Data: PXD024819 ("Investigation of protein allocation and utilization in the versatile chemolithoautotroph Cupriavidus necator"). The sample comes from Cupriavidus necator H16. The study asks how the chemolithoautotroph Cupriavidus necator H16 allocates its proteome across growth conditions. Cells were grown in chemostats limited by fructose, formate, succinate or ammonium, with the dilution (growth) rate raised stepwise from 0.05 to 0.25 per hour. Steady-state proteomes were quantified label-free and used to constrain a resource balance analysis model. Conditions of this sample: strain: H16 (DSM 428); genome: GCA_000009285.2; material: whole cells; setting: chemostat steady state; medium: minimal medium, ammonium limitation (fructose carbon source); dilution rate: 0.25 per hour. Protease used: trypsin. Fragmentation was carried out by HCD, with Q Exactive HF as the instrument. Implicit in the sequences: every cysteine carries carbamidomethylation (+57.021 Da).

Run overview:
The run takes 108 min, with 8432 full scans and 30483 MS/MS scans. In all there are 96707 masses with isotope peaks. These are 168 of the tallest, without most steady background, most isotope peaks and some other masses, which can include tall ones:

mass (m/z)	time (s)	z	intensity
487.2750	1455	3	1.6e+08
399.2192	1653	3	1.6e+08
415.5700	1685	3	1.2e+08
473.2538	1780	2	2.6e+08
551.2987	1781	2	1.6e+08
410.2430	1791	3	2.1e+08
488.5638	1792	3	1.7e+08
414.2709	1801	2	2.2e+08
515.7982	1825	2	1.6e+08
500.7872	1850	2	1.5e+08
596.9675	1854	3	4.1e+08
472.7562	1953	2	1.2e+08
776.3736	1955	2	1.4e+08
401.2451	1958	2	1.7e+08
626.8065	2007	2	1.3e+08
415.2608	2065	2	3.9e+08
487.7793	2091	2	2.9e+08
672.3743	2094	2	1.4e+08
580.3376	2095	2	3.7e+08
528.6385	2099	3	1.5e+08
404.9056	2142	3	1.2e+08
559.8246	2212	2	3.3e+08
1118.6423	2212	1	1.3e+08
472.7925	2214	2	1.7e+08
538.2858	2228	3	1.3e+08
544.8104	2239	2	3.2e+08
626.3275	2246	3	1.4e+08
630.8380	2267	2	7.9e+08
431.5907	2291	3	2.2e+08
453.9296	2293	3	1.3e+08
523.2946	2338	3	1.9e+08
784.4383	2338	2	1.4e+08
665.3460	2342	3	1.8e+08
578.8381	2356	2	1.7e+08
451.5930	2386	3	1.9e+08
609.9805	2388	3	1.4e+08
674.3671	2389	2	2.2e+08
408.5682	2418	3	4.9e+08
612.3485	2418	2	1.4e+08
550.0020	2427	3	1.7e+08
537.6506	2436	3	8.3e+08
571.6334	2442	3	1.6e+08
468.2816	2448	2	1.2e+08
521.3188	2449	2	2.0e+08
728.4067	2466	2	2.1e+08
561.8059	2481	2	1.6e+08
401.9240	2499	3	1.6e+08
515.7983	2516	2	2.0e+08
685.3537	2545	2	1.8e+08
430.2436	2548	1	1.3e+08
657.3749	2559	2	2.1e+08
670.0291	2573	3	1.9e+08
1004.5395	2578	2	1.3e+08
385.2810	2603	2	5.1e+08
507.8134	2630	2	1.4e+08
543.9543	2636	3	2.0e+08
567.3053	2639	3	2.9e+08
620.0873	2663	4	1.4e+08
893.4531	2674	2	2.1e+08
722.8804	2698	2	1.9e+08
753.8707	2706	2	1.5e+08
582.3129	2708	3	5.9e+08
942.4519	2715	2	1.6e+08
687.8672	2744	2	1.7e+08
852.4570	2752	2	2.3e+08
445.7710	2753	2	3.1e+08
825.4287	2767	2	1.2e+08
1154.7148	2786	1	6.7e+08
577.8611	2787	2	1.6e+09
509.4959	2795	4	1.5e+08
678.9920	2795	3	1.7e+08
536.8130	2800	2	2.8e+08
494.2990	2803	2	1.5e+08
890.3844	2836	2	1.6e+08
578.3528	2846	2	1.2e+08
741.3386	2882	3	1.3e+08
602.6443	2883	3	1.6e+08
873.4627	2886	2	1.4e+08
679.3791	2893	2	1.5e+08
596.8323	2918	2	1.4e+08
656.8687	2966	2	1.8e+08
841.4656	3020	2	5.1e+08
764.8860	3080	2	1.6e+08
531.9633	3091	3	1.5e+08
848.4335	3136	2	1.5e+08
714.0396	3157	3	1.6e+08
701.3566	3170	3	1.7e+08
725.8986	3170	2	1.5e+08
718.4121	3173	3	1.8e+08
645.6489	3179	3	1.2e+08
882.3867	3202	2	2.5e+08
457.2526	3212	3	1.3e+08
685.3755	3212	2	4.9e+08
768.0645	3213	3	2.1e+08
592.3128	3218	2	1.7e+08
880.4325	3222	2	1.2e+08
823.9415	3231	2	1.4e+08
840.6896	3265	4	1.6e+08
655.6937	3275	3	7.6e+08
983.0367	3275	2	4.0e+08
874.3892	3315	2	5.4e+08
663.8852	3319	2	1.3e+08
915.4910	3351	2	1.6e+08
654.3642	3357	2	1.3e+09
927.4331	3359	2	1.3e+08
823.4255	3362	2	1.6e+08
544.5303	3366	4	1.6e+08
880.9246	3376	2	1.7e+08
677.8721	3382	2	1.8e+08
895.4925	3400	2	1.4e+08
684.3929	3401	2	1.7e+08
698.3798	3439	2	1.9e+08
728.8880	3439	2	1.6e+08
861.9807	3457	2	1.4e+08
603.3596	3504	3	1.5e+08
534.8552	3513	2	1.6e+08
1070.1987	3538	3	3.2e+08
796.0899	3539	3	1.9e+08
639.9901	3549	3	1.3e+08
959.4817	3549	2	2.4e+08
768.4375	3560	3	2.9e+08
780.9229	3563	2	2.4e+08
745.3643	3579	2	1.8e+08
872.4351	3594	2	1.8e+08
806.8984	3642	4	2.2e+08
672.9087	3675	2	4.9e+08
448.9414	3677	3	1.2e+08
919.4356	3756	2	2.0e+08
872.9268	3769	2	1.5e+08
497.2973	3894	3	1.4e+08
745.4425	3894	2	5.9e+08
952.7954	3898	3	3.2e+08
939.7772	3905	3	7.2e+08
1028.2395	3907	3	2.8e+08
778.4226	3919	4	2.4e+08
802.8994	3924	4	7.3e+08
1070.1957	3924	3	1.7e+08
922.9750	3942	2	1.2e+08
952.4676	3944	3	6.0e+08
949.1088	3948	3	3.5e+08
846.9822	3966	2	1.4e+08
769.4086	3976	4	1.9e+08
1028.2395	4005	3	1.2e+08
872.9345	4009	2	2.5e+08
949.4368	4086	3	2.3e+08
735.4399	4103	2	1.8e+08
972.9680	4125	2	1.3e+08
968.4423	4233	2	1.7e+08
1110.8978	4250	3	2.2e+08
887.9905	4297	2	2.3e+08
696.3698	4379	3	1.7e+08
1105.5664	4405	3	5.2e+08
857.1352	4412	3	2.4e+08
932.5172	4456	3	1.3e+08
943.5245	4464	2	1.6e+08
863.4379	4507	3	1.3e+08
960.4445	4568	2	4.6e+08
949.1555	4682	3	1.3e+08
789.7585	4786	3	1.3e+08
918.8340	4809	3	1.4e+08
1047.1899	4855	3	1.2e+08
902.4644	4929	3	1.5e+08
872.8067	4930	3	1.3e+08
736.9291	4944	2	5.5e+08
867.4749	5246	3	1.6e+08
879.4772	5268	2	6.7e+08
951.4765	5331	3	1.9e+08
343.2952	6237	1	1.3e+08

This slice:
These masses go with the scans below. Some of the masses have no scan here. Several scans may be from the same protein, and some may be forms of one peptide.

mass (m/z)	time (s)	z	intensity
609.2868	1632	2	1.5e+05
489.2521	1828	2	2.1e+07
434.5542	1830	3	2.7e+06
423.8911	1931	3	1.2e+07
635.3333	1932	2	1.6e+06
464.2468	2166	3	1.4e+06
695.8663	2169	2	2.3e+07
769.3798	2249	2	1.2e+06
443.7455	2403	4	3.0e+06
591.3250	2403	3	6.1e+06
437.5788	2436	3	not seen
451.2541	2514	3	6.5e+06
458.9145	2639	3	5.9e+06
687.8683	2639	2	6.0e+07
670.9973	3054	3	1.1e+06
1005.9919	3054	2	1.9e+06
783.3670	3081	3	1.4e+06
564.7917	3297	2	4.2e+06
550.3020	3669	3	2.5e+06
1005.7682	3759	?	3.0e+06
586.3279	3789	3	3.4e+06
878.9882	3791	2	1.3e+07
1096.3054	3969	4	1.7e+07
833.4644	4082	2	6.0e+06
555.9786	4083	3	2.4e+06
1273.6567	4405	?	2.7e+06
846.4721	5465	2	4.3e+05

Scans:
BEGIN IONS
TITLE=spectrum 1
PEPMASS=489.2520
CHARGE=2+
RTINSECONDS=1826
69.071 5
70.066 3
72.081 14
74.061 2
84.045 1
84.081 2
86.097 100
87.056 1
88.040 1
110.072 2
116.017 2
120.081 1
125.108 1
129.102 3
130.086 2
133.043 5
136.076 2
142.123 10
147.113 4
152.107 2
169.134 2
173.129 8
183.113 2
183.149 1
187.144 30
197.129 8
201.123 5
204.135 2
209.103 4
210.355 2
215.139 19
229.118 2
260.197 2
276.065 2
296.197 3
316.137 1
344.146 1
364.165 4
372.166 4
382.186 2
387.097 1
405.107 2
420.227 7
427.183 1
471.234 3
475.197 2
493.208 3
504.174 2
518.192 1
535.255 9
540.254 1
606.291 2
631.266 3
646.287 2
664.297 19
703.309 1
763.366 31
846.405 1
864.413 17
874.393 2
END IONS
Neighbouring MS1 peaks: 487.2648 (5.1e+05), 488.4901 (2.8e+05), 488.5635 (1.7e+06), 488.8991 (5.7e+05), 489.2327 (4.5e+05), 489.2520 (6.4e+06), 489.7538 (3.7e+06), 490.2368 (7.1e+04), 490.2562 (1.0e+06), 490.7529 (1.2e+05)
Peak labels:
y1 +K 147.113
y2 +L 260.197
y3 +C 420.227
y4 +D 535.255
y5 +E 664.297
y6 +V 763.366
y6^2 382.186
y7 +T 864.413
b2 +IT 215.139
y1-H2O 129.102
y1-NH3 130.086
y5-H2O 646.287
y7-H2O 846.405
b2-H2O 197.129
b3-H2O 296.197
a2 187.144
internal TV-CO 173.129
internal TV-H2O 183.113
internal TV 201.123
internal VE 229.118
internal DC 276.065
internal VED 344.146
internal EDC-H2O 387.097
internal EDC 405.107
internal VEDC 504.174
internal EDCL 518.192
immonium V 72.081
immonium T 74.061
immonium E-H2O 84.045
immonium K-NH3 84.081
immonium L/I 86.097
immonium D 88.040
immonium C(cam) 133.043
ID: ITVEDCLK
Reliability: 99%
Alternative assignments: -
Apparently also in the isolation window: AHYVCLNIECGK, charge 3, m/z 488.56; its peaks: y2 204.135, b2 209.103, y3 364.165, b3 372.166, b4 471.234, y4 493.208, y5 606.291, b5 631.266

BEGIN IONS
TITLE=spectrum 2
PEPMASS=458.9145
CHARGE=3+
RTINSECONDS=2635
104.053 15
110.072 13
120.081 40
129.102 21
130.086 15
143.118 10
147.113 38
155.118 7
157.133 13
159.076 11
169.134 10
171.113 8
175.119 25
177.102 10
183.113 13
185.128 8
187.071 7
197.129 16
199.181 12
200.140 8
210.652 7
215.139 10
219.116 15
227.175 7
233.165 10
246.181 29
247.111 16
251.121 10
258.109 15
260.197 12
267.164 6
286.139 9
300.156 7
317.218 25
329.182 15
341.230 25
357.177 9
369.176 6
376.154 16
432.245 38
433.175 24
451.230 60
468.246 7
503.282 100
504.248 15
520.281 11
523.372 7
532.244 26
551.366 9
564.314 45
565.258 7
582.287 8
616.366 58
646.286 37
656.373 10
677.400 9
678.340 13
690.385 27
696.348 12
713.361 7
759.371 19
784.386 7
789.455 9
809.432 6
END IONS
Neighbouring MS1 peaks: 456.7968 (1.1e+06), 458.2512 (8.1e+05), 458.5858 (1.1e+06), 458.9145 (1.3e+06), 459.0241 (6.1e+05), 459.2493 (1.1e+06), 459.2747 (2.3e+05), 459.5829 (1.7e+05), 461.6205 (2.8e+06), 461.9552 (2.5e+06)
Peak labels:
y1 +K 147.113
y2 +L 260.197
y4 +EM 520.281
y6 +GI 690.385
y7 +V 789.455
y1-H2O 129.102
y1-NH3 130.086
a2 215.139
immonium M 104.053
ID: EIASGQVGIEMLK
Reliability: 90%
Alternative assignments: -

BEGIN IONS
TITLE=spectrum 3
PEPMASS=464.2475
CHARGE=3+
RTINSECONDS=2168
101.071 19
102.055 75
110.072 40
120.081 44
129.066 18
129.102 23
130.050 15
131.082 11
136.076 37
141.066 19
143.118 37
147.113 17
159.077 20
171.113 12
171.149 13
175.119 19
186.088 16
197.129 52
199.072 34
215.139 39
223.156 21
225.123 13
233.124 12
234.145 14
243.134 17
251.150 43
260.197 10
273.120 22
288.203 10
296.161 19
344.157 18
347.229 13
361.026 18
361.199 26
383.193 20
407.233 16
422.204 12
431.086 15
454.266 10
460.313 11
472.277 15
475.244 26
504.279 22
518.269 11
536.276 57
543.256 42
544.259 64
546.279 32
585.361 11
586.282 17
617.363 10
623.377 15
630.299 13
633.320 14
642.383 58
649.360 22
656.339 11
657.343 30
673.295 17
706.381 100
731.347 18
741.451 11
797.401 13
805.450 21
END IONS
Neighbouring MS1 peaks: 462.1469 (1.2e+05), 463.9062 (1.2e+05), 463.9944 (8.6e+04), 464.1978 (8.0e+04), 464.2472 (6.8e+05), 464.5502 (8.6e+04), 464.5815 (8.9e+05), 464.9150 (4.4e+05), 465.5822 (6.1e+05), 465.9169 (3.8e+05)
Against scan 2, the neutral mass is about 16.00 Da heavier. Recurring here: that scan's y1 and y2. Shifted by that mass: that scan's y4 to 536.276, y6 to 706.381, y7 to 805.450.
Peak labels:
y1 +K 147.113
y2 +L 260.197
y3 +M[+15.9949] 407.233
y4 +E 536.276
y5 +I 649.360
y6 +G 706.381
y7 +V 805.450
b2 +EI 243.134
b6 586.282
y1-H2O 129.102
y4-CH4SO 472.277
y4-H2O 518.269
y5-CH4SO 585.361
y6-CH4SO 642.383
y7-CH4SO 741.451
b2-H2O 225.123
b3-H2O 296.161
b4-H2O 383.193
a1 102.055
a2 215.139
internal SGQ 273.120
internal ASGQ 344.157
immonium Q 101.071
ID: EIASGQVGIEM[+15.9949]LK
Reliability: 99%
Alternative assignments: -

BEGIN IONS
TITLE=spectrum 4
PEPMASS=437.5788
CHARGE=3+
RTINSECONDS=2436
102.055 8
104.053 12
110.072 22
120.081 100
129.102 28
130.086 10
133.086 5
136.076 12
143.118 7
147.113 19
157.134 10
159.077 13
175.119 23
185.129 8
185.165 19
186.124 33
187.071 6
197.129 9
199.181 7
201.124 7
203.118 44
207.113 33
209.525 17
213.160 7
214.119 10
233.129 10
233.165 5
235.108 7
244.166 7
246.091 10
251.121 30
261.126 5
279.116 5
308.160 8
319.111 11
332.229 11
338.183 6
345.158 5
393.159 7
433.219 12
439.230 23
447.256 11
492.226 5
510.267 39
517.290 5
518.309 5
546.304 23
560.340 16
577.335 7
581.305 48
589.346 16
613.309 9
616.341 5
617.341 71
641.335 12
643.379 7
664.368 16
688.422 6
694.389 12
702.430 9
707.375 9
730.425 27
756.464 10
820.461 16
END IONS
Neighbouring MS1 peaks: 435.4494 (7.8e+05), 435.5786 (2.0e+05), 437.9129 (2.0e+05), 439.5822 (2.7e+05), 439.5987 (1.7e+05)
Peak labels:
y1 +R 175.119
y2 +Y 338.183
y3 +T 439.230
y4 +A 510.267
y5 +A 581.305
y6 +L 694.389
b3 +RFE 433.219
b4 +L 546.304
b5 +A 617.341
b6 +L 730.425
a4 518.309
a5 589.346
a6 702.430
immonium E 102.055
immonium F 120.081
immonium Y 136.076
ID: RFELALAATYR
Reliability: 99%
Alternative assignments: -

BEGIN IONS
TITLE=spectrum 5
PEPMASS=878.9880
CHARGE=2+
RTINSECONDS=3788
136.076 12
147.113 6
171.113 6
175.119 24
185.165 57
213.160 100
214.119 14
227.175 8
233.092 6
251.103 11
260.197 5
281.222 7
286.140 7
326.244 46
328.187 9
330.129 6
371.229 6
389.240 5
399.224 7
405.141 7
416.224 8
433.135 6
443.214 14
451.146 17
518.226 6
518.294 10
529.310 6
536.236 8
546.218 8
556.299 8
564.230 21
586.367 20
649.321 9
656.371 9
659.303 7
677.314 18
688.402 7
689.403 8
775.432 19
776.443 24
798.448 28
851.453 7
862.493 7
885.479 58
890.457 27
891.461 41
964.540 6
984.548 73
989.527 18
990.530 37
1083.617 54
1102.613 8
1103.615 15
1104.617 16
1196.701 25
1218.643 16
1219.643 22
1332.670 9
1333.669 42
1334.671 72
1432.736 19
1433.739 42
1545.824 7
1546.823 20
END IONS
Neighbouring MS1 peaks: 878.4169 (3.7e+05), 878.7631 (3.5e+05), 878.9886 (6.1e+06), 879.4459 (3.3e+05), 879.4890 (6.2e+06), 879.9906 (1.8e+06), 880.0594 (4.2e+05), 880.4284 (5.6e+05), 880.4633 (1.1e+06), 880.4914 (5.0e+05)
Peak labels:
y1 +R 175.119
y4 +TLE 518.294
y6 +GI 688.402
y7 +S 775.432
y8 +D 890.457
y9 +V 989.527
y10 +L 1102.613
y12 +DD 1332.670
b2 +VL 213.160
b3 +L 326.244
b9-H2O 964.540
a2 185.165
internal LVD 328.187
internal VDD 330.129
internal LVDD 443.214
ID: VLLVDDLVDSGITLER
Reliability: 99%
Alternative assignments: -

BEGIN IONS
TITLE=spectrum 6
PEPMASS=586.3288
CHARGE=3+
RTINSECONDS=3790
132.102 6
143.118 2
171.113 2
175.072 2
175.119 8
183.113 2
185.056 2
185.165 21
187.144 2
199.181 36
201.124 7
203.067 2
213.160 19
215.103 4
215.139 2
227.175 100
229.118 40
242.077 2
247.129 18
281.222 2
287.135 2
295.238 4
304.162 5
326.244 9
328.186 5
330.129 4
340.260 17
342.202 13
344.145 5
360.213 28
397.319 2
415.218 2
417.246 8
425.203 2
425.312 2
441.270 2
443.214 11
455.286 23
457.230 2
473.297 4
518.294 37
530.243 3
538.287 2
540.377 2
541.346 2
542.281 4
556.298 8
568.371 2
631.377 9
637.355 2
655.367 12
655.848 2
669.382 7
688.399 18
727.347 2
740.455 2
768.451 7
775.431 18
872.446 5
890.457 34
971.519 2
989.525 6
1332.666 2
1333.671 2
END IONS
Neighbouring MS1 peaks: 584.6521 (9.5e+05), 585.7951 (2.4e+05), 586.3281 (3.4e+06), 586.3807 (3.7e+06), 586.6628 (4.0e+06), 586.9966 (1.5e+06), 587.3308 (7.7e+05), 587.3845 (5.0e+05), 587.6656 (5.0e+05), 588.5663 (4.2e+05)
Same neutral mass as scan 5, at another charge and at about the same time. Recurring here: scan 5's b3, y1, y4, y6, y7, y8, y9 and y12.
Peak labels:
y1 +R 175.119
y2 +E 304.162
y3 +L 417.246
y4 +T 518.294
y5 +I 631.377
y6 +G 688.399
y7 +S 775.431
y8 +D 890.457
y9 +V 989.525
y12 +DDL 1332.666
b2 +VL 213.160
b3 +L 326.244
b4 +V 425.312
b6 +DD 655.367
b7 +L 768.451
y2-NH3 287.135
y8-H2O 872.446
y9-H2O 971.519
b6-H2O 637.355
a2 185.165
a4 397.319
a7 740.455
internal LVD 328.186
internal VDD 330.129
internal DDL 344.145
internal LVDS 415.218
internal LLVD 441.270
internal LVDD 443.214
y12 isotope 1333.671
ID: VLLVDDLVDSGITLER
Reliability: 99%
Alternative assignments: -

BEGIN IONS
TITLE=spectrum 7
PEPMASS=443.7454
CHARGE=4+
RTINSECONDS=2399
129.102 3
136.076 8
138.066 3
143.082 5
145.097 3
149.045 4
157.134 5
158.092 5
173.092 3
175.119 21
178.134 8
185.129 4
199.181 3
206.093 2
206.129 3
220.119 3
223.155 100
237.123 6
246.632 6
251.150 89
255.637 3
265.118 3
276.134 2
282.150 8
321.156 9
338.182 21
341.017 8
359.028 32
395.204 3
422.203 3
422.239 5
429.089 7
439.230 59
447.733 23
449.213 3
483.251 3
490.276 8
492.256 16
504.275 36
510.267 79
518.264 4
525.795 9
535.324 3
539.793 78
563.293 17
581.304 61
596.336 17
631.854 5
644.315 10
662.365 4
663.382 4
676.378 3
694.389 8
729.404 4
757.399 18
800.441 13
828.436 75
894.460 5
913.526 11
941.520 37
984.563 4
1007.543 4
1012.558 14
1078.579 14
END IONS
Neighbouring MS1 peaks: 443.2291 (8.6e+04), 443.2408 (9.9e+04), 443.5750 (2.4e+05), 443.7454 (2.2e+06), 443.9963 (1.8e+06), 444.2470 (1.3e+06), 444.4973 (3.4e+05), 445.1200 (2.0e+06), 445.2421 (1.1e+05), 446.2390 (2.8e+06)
Compared with scan 4, this peptide measures about 461.24 Da heavier. The peaks in common include scan 4's y1, y2, y3, y4, y5 and y6. Moved by the same mass: scan 4's b3 to 894.460 (b7 here), b4 to 1007.543 (b8 here), b5 to 1078.579 (b9 here).
Peak labels:
y1 +R 175.119
y2 +Y 338.182
y3 +T 439.230
y3^2 220.119
y4 +A 510.267
y4^2 255.637
y5 +A 581.304
y6 +L 694.389
b2 +HI 251.150
b7 894.460
b7^2 447.733
b8 +L 1007.543
b8^2 504.275
b9 +A 1078.579
b9^2 539.793
b10^2 +L 596.336
b11^2 +A 631.854
y1-NH3 158.092
y2-NH3 321.156
y3-NH3 422.203
y4-H2O 492.256
y4-H2O^2 246.632
y5-H2O 563.293
y5-H2O^2 282.150
y6-H2O 676.378
a2 223.155
internal AA 143.082
internal AT-CO 145.097
internal LA-CO 157.134
internal AT 173.092
internal LA 185.129
internal TY-CO 237.123
internal TY 265.118
internal PNRFE 644.315
internal PNRFEL 757.399
immonium Y 136.076
ID: HIPNRFELALAATYR
Reliability: 98%
Alternative assignments: -

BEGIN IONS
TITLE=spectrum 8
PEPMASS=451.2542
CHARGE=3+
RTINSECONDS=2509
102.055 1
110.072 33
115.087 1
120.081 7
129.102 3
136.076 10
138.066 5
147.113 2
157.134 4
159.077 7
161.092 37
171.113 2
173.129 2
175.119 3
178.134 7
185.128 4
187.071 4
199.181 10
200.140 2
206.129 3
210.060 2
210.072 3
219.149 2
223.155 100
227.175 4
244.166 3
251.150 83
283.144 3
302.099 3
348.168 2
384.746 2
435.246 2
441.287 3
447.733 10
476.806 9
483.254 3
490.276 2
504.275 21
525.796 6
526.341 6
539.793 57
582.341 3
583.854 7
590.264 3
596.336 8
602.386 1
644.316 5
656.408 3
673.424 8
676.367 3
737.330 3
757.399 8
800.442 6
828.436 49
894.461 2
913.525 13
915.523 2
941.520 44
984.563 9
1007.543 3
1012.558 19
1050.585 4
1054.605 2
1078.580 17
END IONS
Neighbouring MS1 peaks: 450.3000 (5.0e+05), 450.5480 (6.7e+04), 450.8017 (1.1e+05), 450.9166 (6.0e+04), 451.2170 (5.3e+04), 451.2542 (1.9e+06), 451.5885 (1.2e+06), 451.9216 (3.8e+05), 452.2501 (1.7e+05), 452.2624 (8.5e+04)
Relative to scan 7, the neutral mass is about 420.21 Da lighter. The peaks in common include that scan's b2, b7, b7^2, b8, b8^2, b9, b9^2 and b10^2. Moved by the same mass: that scan's y5 to 161.092 (y2 here).
Peak labels:
y2 +AA 161.092
b2 +HI 251.150
b7 894.461
b7^2 447.733
b8 +L 1007.543
b8^2 504.275
b9 +A 1078.580
b9^2 539.793
b10^2 +L 596.336
a2 223.155
a9 1050.585
internal LA-CO 157.134
internal LA 185.128
internal PNRFE 644.316
internal PNRFEL 757.399
immonium E 102.055
immonium H 110.072
immonium F 120.081
ID: HIPNRFELALAA
Reliability: 70%
Alternative assignments: -

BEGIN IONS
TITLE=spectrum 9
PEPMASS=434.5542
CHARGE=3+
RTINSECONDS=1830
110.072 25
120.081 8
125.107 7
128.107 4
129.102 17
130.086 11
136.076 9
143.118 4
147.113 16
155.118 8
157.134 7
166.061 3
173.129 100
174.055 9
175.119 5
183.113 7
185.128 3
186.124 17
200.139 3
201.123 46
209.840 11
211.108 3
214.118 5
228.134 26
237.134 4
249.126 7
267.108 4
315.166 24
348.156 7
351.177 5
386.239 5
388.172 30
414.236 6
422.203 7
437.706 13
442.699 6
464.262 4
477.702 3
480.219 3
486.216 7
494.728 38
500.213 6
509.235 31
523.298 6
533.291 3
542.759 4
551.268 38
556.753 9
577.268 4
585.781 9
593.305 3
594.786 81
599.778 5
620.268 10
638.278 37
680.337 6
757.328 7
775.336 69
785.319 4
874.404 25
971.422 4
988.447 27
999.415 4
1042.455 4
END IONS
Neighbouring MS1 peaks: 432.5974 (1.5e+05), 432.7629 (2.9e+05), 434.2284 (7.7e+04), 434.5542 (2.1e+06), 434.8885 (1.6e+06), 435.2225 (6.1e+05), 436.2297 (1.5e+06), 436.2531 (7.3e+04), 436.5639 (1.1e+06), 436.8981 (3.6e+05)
Peak labels:
y1 +K 147.113
y3 +GW[+31.9898] 422.203
y4 +S 509.235
y5 +E 638.278
y6 +H 775.336
y6^2 388.172
y7 +V 874.404
y7^2 437.706
y8 +N 988.447
y8^2 494.728
y9^2 +L 551.268
y10^2 +S 594.786
b2 +LS 201.123
y1-H2O 129.102
y1-NH3 130.086
y2-NH3 348.156
y5-H2O 620.268
y6-H2O 757.328
y8-NH3 971.422
y8-NH3^2 486.216
y9-NH3^2 542.759
y10-H2O^2 585.781
b2-H2O 183.113
a2 173.129
internal NV-CO 186.124
internal LN-CO 200.139
internal NV 214.118
internal LN 228.134
internal VH 237.134
internal HE 267.108
internal SLN 315.166
internal NVH 351.177
internal SLNV 414.236
internal LNVH 464.262
internal NVHE 480.219
immonium H 110.072
ID: LSLNVHESGW[+31.9898]K
Reliability: 90%
Alternative assignments: -

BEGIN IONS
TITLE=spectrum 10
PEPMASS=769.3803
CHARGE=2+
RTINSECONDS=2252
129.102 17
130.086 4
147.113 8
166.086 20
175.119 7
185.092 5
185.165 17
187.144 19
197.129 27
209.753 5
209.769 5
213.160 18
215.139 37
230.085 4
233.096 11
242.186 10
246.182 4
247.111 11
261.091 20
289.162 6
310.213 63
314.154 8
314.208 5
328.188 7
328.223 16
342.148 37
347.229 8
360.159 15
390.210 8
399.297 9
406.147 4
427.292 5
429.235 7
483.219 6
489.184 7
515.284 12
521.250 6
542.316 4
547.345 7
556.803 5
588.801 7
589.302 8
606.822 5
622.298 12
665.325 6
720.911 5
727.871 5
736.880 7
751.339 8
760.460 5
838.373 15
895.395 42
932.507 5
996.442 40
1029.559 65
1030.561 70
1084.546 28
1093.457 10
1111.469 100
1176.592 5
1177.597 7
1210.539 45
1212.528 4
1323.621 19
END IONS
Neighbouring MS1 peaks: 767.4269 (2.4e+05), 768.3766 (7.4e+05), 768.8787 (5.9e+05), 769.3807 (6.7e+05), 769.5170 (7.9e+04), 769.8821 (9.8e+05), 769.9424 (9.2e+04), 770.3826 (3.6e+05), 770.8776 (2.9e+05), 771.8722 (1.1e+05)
Peak labels:
y1 +R 175.119
y3 +GG 289.162
y4 +T 390.210
y5 +M 521.250
y6 +T 622.298
y7 +E 751.339
y8 +S 838.373
y9 +G 895.395
y10 +T 996.442
y11 +D 1111.469
y12 +V 1210.539
y13 +L 1323.621
b2 +IT 215.139
b3 +L 328.223
b4 +V 427.292
b5 +D 542.316
y11-H2O 1093.457
b2-H2O 197.129
b3-H2O 310.213
a2 187.144
a4 399.297
internal LV-CO 185.165
internal LV 213.160
internal TM 233.096
internal TLV 314.208
internal LVD 328.188
internal TLVD 429.235
ID: ITLVDTGSETMTGGR
Reliability: 99%
Alternative assignments: -
Apparently also in the isolation window: EMVM[+15.9949]PGDNVSITVK, charge 2, m/z 768.38; its peaks: y1 147.113, y2 246.182, b2 261.091, y3 347.229, b3 360.159, y5 547.345, y7 760.460, y9 932.507, y10 1029.559, y11 1176.592

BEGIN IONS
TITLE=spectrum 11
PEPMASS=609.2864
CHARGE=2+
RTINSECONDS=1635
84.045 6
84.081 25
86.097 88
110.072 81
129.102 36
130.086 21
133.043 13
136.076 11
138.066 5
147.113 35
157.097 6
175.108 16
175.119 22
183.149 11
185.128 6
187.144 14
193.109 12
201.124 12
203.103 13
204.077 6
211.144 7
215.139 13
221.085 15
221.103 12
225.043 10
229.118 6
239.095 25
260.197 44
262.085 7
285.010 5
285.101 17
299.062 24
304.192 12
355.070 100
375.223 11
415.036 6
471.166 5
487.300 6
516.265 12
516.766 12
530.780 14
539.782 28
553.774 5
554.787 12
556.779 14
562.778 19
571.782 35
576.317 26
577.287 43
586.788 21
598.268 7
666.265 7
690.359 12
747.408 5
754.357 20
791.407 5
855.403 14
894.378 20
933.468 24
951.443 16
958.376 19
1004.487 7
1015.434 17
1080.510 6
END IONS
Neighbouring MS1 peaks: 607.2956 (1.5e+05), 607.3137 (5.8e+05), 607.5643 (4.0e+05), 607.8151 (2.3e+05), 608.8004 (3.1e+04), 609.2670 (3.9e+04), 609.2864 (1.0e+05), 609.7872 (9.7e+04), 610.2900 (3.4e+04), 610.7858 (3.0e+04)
Peak labels:
y1 +K 147.113
y2 +L 260.197
y3 +D 375.223
y6 +MQI 747.408
y8 +AD 933.468
y9 +M[+15.9949] 1080.510
b2 +HM[+15.9949] 285.101
b4 +AD 471.166
b8 958.376
y1-H2O 129.102
y1-NH3 130.086
b2-CH4SO 221.103
b6-CH4SO 666.265
b8-CH4SO 894.378
parent-CH4SO^2 577.287
immonium Q-NH3 84.045
immonium K-NH3 84.081
immonium L/I 86.097
immonium H 110.072
ID: HM[+15.9949]ADMQIDLK
Reliability: 99%
Alternative assignments: -
Apparently also in the isolation window: TTCTGVEM[+15.9949]FR, charge 2, m/z 609.27; its peaks: y1 175.119, b2 203.103, y4 598.268, y6 754.357, y7 855.403, y8 1015.434

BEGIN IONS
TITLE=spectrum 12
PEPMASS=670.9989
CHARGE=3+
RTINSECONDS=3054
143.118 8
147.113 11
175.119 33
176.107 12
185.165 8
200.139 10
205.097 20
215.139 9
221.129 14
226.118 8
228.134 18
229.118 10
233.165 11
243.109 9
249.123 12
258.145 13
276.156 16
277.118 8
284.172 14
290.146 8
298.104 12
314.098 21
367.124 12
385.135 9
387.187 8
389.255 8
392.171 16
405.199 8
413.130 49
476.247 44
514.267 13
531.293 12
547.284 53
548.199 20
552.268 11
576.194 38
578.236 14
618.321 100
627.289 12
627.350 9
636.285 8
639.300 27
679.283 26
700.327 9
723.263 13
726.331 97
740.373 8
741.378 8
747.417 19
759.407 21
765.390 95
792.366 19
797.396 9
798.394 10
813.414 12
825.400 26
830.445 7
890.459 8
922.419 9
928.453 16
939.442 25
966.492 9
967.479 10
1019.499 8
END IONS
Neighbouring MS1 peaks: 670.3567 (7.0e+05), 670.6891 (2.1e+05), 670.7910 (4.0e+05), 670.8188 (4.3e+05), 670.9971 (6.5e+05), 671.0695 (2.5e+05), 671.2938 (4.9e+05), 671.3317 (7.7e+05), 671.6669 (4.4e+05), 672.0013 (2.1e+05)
Peak labels:
y1 +K 147.113
y2 +E 276.156
y3 +E 405.199
y4 +F 552.268
y5 +S 639.300
y6 +S 726.331
y7 +V 825.400
y8 +N 939.442
b2 +FG 205.097
b5 +VLN 531.293
b7 +LD 759.407
b8 +A 830.445
y2-H2O 258.145
y3-H2O 387.187
y8-NH3 922.419
b5-NH3 514.267
b6-NH3 627.350
b8-NH3 813.414
ID: FGVLNLDANQNVSSFEEK
Reliability: 99%
Alternative assignments: -

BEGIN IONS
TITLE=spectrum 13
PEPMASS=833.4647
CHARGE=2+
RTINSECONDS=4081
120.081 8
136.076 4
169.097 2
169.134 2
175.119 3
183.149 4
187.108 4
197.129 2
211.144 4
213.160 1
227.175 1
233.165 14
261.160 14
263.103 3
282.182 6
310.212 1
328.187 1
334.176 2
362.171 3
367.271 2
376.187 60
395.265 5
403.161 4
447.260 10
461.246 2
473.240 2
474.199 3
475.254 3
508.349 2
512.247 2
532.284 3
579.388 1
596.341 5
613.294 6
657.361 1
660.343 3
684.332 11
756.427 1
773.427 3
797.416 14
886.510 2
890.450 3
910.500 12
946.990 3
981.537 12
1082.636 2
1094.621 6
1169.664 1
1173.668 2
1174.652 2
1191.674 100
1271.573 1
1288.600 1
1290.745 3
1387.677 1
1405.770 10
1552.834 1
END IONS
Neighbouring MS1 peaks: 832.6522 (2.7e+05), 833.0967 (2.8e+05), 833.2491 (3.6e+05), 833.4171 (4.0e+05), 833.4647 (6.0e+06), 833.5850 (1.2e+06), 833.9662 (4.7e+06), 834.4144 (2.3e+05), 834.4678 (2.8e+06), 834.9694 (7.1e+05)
Peak labels:
y1 +R 175.119
y4 +SSY 512.247
y5 +T 613.294
y6 +A 684.332
y7 +L 797.416
y8 +I 910.500
y9 +A 981.537
y10 +L 1094.621
y11 +P 1191.674
y11^2 596.341
y12 +V 1290.745
y13 +D 1405.770
y14 +F 1552.834
b2 +IF 261.160
b3 +D 376.187
b4 +V 475.254
b7 +PLA 756.427
y11-H2O 1173.668
y11-NH3 1174.652
a2 233.165
a4 447.260
internal VP-CO 169.134
internal PL-CO 183.149
internal VP 197.129
internal PL 211.144
internal IL 227.175
internal FD 263.103
internal PLA 282.182
internal VPL 310.212
internal FDV 362.171
internal PLAI 395.265
internal PLAIL 508.349
internal PLAILA 579.388
immonium F 120.081
immonium Y 136.076
ID: IFDVPLAILATSSYR
Reliability: 99%
Alternative assignments: -

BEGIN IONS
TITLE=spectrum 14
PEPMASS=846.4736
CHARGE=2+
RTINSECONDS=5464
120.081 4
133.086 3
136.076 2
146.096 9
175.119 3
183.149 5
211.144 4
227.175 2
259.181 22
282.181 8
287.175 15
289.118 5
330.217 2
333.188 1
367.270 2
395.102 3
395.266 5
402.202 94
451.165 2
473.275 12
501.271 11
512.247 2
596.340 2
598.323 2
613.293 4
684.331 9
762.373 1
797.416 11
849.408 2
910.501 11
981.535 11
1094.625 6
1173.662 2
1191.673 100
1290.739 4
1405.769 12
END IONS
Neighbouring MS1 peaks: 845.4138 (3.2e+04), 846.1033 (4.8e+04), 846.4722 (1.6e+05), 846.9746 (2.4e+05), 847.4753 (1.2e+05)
Against scan 13, the neutral mass is about 26.02 Da heavier. Shared peaks include scan 13's y7, y8, y9, y10, y11, y11^2, y12 and y13. Moved by the same mass: that scan's b2 to 287.175, b3 to 402.202, b4 to 501.271.
Peak labels:
y1 +R 175.119
y4 +SSY 512.247
y5 +T 613.293
y6 +A 684.331
y7 +L 797.416
y8 +I 910.501
y9 +A 981.535
y10 +L 1094.625
y11 +P 1191.673
y11^2 596.340
y12 +V 1290.739
y13 +D 1405.769
b2 +[+26.0157]-IF 287.175
b3 +D 402.202
b4 +V 501.271
b5 +P 598.323
y11-H2O 1173.662
a2 259.181
a4 473.275
internal PL-CO 183.149
internal PL 211.144
internal IL 227.175
internal PLA 282.181
internal PLAI 395.266
immonium F 120.081
immonium Y 136.076
ID: [+26.0157]-IFDVPLAILATSSYR
Reliability: 85%
Alternative assignments: -

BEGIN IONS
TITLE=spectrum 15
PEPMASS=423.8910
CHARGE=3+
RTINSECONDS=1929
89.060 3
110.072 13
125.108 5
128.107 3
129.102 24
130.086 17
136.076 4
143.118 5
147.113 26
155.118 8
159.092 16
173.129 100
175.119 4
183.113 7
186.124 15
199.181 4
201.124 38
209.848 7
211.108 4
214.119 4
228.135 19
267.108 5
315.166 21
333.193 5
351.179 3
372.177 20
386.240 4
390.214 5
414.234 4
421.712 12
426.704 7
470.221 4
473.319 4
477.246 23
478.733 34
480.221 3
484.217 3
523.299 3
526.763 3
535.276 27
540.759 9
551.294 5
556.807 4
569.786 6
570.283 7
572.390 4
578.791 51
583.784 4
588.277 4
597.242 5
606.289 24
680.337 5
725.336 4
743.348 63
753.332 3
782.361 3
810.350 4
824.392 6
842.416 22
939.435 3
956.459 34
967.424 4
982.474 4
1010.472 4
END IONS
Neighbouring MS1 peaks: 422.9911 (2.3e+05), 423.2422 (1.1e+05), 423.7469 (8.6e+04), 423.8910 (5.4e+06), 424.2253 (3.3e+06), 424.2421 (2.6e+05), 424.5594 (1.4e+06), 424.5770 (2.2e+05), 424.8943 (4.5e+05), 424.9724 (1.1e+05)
Relative to scan 9, the neutral mass is about 31.99 Da lighter. The peaks in common include that scan's b2 and y1. Shifted by that mass, divided by the ion's charge: scan 9's y3 to 390.214, y4 to 477.246, y5 to 606.289, y6 to 743.348, y6^2 to 372.177.
Peak labels:
y1 +K 147.113
y2 +W 333.193
y3 +G 390.214
y4 +S 477.246
y5 +E 606.289
y6 +H 743.348
y6^2 372.177
y7 +V 842.416
y7^2 421.712
y8 +N 956.459
y8^2 478.733
y9^2 +L 535.276
y10^2 +S 578.791
b2 +LS 201.124
y1-H2O 129.102
y1-NH3 130.086
y5-H2O 588.277
y6-H2O 725.336
y8-NH3 939.435
y8-NH3^2 470.221
y9-NH3^2 526.763
y10-H2O^2 569.786
y10-NH3^2 570.283
b2-H2O 183.113
a2 173.129
internal NV-CO 186.124
internal NV 214.119
internal LN 228.135
internal HE 267.108
internal SLN 315.166
internal NVH 351.179
internal SLNV 414.234
internal NVHE 480.221
immonium H 110.072
immonium W 159.092
ID: LSLNVHESGWK
Reliability: 99%
Alternative assignments: -

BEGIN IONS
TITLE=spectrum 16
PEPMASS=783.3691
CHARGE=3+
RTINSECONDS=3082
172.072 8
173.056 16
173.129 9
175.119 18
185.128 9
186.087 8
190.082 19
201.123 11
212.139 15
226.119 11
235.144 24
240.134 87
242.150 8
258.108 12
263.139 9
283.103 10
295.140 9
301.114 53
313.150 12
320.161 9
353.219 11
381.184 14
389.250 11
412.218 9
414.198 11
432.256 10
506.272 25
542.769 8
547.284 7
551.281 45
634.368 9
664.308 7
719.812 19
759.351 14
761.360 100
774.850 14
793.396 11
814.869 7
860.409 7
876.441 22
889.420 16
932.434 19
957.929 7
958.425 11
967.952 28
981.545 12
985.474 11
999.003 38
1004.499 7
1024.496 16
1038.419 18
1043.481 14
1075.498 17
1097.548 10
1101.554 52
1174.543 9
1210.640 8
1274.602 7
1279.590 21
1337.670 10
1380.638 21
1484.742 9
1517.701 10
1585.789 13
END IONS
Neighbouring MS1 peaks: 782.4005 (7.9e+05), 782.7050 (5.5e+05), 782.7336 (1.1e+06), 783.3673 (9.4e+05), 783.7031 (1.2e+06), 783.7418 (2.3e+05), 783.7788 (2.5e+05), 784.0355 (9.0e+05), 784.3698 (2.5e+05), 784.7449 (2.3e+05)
Peak labels:
y1 +R 175.119
y3 +TL 389.250
y5 +CD 664.308
y6 +P 761.360
y6^2 381.184
y7 +Q 889.420
y8 +W 1075.498
y10 +GF 1279.590
y11 +T 1380.638
y12 +H 1517.701
y12^2 759.351
y15^2 +AFQ 932.434
y16^2 +A 967.952
y17^2 +L 1024.496
b2 +DG 173.056
b3 +Q 301.114
b4 +L 414.198
y13-NH3^2 814.869
b3-H2O 283.103
parent^2 1174.543
ID: DGQLAAFQHTGFWQPCDTLR
Reliability: 99%
Alternative assignments: -

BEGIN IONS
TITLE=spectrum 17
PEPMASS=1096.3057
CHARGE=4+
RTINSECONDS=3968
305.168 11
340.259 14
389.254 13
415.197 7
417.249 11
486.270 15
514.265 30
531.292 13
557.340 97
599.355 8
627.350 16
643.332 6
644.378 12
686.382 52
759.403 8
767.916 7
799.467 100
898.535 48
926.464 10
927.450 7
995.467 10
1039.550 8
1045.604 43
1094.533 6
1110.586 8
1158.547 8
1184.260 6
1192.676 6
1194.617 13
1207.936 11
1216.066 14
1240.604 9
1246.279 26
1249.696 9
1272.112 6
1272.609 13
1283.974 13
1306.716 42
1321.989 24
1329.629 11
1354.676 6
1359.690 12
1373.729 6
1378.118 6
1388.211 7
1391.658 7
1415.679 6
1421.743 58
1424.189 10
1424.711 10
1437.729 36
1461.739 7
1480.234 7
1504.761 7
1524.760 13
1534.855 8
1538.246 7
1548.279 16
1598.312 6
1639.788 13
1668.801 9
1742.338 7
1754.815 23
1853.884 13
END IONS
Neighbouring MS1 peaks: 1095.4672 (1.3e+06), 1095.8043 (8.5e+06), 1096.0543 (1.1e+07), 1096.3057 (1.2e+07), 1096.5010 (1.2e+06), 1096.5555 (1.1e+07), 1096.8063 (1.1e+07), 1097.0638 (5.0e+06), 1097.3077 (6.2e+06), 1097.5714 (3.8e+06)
Peak labels:
y5 557.340
y6 +E 686.382
y7 +L 799.467
y8 +V 898.535
y9 +F 1045.604
y10 +F 1192.676
y11 +G 1249.696
y12 +G 1306.716
y13 +N[+0.9840] 1421.743
y14^2 +I 767.916
y21^2 1194.617
y26^2 1504.761
y27^2 +S 1548.279
y31^3 1184.260
y32^3 +A 1207.936
y33^3 +D 1246.279
y34^3 +L 1283.974
y35^3 +N 1321.989
y36^3 +L 1359.690
b4 417.249
b5 +N 531.292
b6 +L 644.378
b7 +D 759.403
b26^2 1480.234
b5-NH3 514.265
b6-NH3 627.350
b9-NH3 927.450
b13-H2O 1354.676
a4 389.254
internal WIN[+0.9840] 415.197
ID: FGVLNLDANQNVSSFEEKPRDEIGWIN[+0.9840]GGFFVLEPSVVR selected as M+2
Reliability: 90%
Alternative assignments: -

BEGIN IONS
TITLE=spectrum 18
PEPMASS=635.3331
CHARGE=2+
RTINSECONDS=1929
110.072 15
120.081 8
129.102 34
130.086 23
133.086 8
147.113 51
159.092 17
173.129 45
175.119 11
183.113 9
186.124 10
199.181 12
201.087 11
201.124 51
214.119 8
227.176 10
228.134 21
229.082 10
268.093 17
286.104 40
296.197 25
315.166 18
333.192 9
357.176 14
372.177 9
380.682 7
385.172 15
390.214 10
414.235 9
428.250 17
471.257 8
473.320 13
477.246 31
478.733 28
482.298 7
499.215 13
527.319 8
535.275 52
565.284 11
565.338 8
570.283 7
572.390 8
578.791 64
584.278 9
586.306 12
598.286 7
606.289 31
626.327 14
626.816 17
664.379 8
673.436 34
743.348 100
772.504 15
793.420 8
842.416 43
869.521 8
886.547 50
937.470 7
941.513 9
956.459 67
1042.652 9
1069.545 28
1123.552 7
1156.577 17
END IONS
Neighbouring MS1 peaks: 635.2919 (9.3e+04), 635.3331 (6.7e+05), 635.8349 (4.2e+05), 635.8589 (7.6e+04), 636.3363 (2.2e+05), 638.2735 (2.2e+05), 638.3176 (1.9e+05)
Same neutral mass as scan 15, in a different charge state and at about the same time. Shared peaks include that scan's y5, y6, y6^2, y7, y8, y8^2, y9^2 and y10^2.
Peak labels:
y1 +K 147.113
y2 +W 333.192
y3 +G 390.214
y4 +S 477.246
y5 +E 606.289
y6 +H 743.348
y6^2 372.177
y7 +V 842.416
y8 +N 956.459
y8^2 478.733
y9 +L 1069.545
y9^2 535.275
y10 +S 1156.577
y10^2 578.791
b2 +LS 201.124
b4 +LN 428.250
b5 +V 527.319
b6 +H 664.379
b7 +E 793.420
b9 +SG 937.470
b10 +W 1123.552
y1-H2O 129.102
y1-NH3 130.086
y10-NH3^2 570.283
b2-H2O 183.113
b3-H2O 296.197
a2 173.129
parent-H2O^2 626.327
parent-NH3^2 626.816
internal NV-CO 186.124
internal NV 214.119
internal LN 228.134
internal SLN 315.166
internal SLNV 414.235
immonium H 110.072
immonium W 159.092
ID: LSLNVHESGWK
Reliability: 99%
Alternative assignments: -

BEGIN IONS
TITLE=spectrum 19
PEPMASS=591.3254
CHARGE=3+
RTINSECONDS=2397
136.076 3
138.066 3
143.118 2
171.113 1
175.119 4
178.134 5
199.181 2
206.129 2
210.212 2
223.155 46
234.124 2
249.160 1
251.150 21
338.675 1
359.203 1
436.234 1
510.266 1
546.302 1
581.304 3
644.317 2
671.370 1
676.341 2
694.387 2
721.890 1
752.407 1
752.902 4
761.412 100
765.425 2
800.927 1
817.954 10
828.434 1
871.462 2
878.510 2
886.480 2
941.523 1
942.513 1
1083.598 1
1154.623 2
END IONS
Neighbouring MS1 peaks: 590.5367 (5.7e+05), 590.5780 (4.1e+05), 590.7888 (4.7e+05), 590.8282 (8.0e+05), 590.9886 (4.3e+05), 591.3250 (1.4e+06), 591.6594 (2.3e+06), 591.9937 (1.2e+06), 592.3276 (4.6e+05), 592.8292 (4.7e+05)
The same neutral mass as scan 7, in a different charge state and at about the same time. Recurring here: that scan's b2, y1, y4, y5 and y6.
Peak labels:
y1 +R 175.119
y4 +ATY 510.266
y5 +A 581.304
y6 +L 694.387
y8 +LA 878.510
y10 +FE 1154.623
y13^2 +PNR 761.412
y14^2 +I 817.954
b2 +HI 251.150
y13-H2O^2 752.407
y13-NH3^2 752.902
a2 223.155
parent^2 886.480
internal RFEL 546.302
internal PNRFE 644.317
immonium Y 136.076
ID: HIPNRFELALAATYR
Reliability: 99%
Alternative assignments: -

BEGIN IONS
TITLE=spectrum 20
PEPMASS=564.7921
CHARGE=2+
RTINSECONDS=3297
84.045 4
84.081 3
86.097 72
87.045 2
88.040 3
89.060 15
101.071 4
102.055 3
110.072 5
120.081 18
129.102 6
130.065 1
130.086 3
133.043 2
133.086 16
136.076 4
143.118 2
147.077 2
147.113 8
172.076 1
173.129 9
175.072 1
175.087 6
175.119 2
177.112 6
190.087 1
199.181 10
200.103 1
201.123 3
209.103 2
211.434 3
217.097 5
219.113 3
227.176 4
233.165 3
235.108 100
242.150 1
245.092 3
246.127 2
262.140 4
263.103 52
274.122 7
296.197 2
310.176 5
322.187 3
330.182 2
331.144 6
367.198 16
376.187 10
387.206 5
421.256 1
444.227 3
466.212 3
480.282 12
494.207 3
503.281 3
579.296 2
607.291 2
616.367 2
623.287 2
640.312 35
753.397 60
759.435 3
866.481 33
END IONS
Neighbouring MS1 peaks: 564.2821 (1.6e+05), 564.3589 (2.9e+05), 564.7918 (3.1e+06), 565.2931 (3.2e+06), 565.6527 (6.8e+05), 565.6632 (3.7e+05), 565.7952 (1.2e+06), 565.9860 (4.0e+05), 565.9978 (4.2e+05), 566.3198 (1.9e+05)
Peak labels:
y1 +K 147.113
y2 +Y 310.176
y3 +G 367.198
y4 +L 480.282
y5 +C 640.312
y6 +I 753.397
y7 +I 866.481
b2 +DF 263.103
b3 +I 376.187
y1-H2O 129.102
y1-NH3 130.086
y5-NH3 623.287
b2-H2O 245.092
a1 88.040
a2 235.108
internal II-CO 199.181
internal II 227.176
internal IC-CO 246.127
internal IC 274.122
internal CLG 331.144
internal IIC 387.206
internal ICLG 444.227
internal CLGY 494.207
immonium K-NH3 84.081
immonium L/I 86.097
immonium F 120.081
immonium C(cam) 133.043
immonium Y 136.076
ID: DFIICLGYK
Reliability: 99%
Alternative assignments: -

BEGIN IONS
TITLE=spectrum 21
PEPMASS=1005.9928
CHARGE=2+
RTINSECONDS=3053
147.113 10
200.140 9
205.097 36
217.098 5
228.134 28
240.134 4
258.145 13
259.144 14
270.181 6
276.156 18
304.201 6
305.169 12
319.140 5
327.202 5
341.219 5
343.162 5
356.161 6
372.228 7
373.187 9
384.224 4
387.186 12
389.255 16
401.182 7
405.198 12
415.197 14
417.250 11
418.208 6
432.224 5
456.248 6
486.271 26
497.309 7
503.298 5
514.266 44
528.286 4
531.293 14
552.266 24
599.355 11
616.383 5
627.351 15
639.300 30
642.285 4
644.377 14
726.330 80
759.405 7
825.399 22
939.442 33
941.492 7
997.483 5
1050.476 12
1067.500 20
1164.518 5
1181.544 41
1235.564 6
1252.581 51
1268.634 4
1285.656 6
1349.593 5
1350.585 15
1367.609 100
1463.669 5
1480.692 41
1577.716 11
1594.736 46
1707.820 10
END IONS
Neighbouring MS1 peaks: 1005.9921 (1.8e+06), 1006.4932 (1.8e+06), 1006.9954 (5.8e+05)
The same neutral mass as scan 12, in a different charge state and at about the same time. Recurring here: that scan's y1, y2, y3, y4, y5, y6, y7 and y8.
Peak labels:
y1 +K 147.113
y2 +E 276.156
y3 +E 405.198
y4 +F 552.266
y5 +S 639.300
y6 +S 726.330
y7 +V 825.399
y8 +N 939.442
y9 +Q 1067.500
y10 +N 1181.544
y11 +A 1252.581
y12 +D 1367.609
y13 +L 1480.692
y14 +N 1594.736
y15 +L 1707.820
b2 +FG 205.097
b4 +VL 417.250
b5 +N 531.293
b6 +L 644.377
b7 +D 759.405
b12 1285.656
y2-H2O 258.145
y3-H2O 387.186
y9-NH3 1050.476
y10-NH3 1164.518
y11-NH3 1235.564
y12-H2O 1349.593
y12-NH3 1350.585
y13-NH3 1463.669
y14-NH3 1577.716
b5-NH3 514.266
b6-NH3 627.351
b12-NH3 1268.634
a4 389.255
a5 503.298
a6 616.383
parent-NH3^2 997.483
internal LN-CO 200.140
internal LN 228.134
internal GVL 270.181
internal VLN 327.202
internal LNL 341.219
internal NLD 343.162
internal GVLN 384.224
internal LNLD 456.248
ID: FGVLNLDANQNVSSFEEK
Reliability: 99%
Alternative assignments: -

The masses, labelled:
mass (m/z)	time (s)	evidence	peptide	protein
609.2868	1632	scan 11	HM[+15.9949]ADMQIDLK	rfbF
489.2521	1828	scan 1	ITVEDCLK	rpoZ
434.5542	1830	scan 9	LSLNVHESGW[+31.9898]K	Phosphoribosyltransferase (Q0K973)
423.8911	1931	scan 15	LSLNVHESGWK	Phosphoribosyltransferase (Q0K973)
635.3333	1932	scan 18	LSLNVHESGWK	Phosphoribosyltransferase (Q0K973)
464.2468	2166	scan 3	EIASGQVGIEM[+15.9949]LK	rpoZ
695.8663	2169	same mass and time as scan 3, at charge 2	EIASGQVGIEM[+15.9949]LK	rpoZ
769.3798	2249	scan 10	ITLVDTGSETMTGGR	rfbF
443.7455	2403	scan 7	HIPNRFELALAATYR	rpoZ
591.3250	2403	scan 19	HIPNRFELALAATYR	rpoZ
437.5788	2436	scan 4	RFELALAATYR	rpoZ
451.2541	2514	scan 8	HIPNRFELALAA (uncertain)	rpoZ, if the peptide is right
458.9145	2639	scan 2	EIASGQVGIEMLK	rpoZ
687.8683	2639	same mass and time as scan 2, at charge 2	EIASGQVGIEMLK	rpoZ
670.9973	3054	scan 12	FGVLNLDANQNVSSFEEK	rfbF
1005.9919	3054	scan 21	FGVLNLDANQNVSSFEEK	rfbF
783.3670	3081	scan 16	DGQLAAFQHTGFWQPCDTLR	rfbF
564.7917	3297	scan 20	DFIICLGYK	rfbF
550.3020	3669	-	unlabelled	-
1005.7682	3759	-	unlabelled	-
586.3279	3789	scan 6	VLLVDDLVDSGITLER	Phosphoribosyltransferase (Q0K973)
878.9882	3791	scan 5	VLLVDDLVDSGITLER	Phosphoribosyltransferase (Q0K973)
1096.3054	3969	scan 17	FGVLNLDANQNVSSFEEKPRDEIGWIN[+0.9840]GGFFVLEPSVVR selected as M+2	rfbF
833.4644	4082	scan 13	IFDVPLAILATSSYR	Phosphoribosyltransferase (Q0K973)
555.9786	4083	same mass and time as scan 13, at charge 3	IFDVPLAILATSSYR	Phosphoribosyltransferase (Q0K973)
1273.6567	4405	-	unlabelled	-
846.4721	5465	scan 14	[+26.0157]-IFDVPLAILATSSYR	Phosphoribosyltransferase (Q0K973)

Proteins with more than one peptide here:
- Scans 1, 2, 3, 4, 7 and 19: 4 peptides of DNA-directed RNA polymerase subunit omega (rpoZ, Q0KD22). These scans cover residues 4-26 and 51-63 of its 67 residues. Scan 8 may belong here too.
- Scans 5, 6, 9, 13, 14, 15 and 18: 3 peptides of Phosphoribosyltransferase (H16_A2353, Q0K973). These scans cover residues 25-35, 56-70 and 97-112 of its 188 residues.
- Scans 10, 11, 12, 16, 17, 20 and 21: 6 peptides of Glucose-1-phosphate cytidylyltransferase (rfbF, Q0K7Q2). These scans cover residues 48-56, 70-79, 95-109, 160-198 and 218-237 of its 257 residues.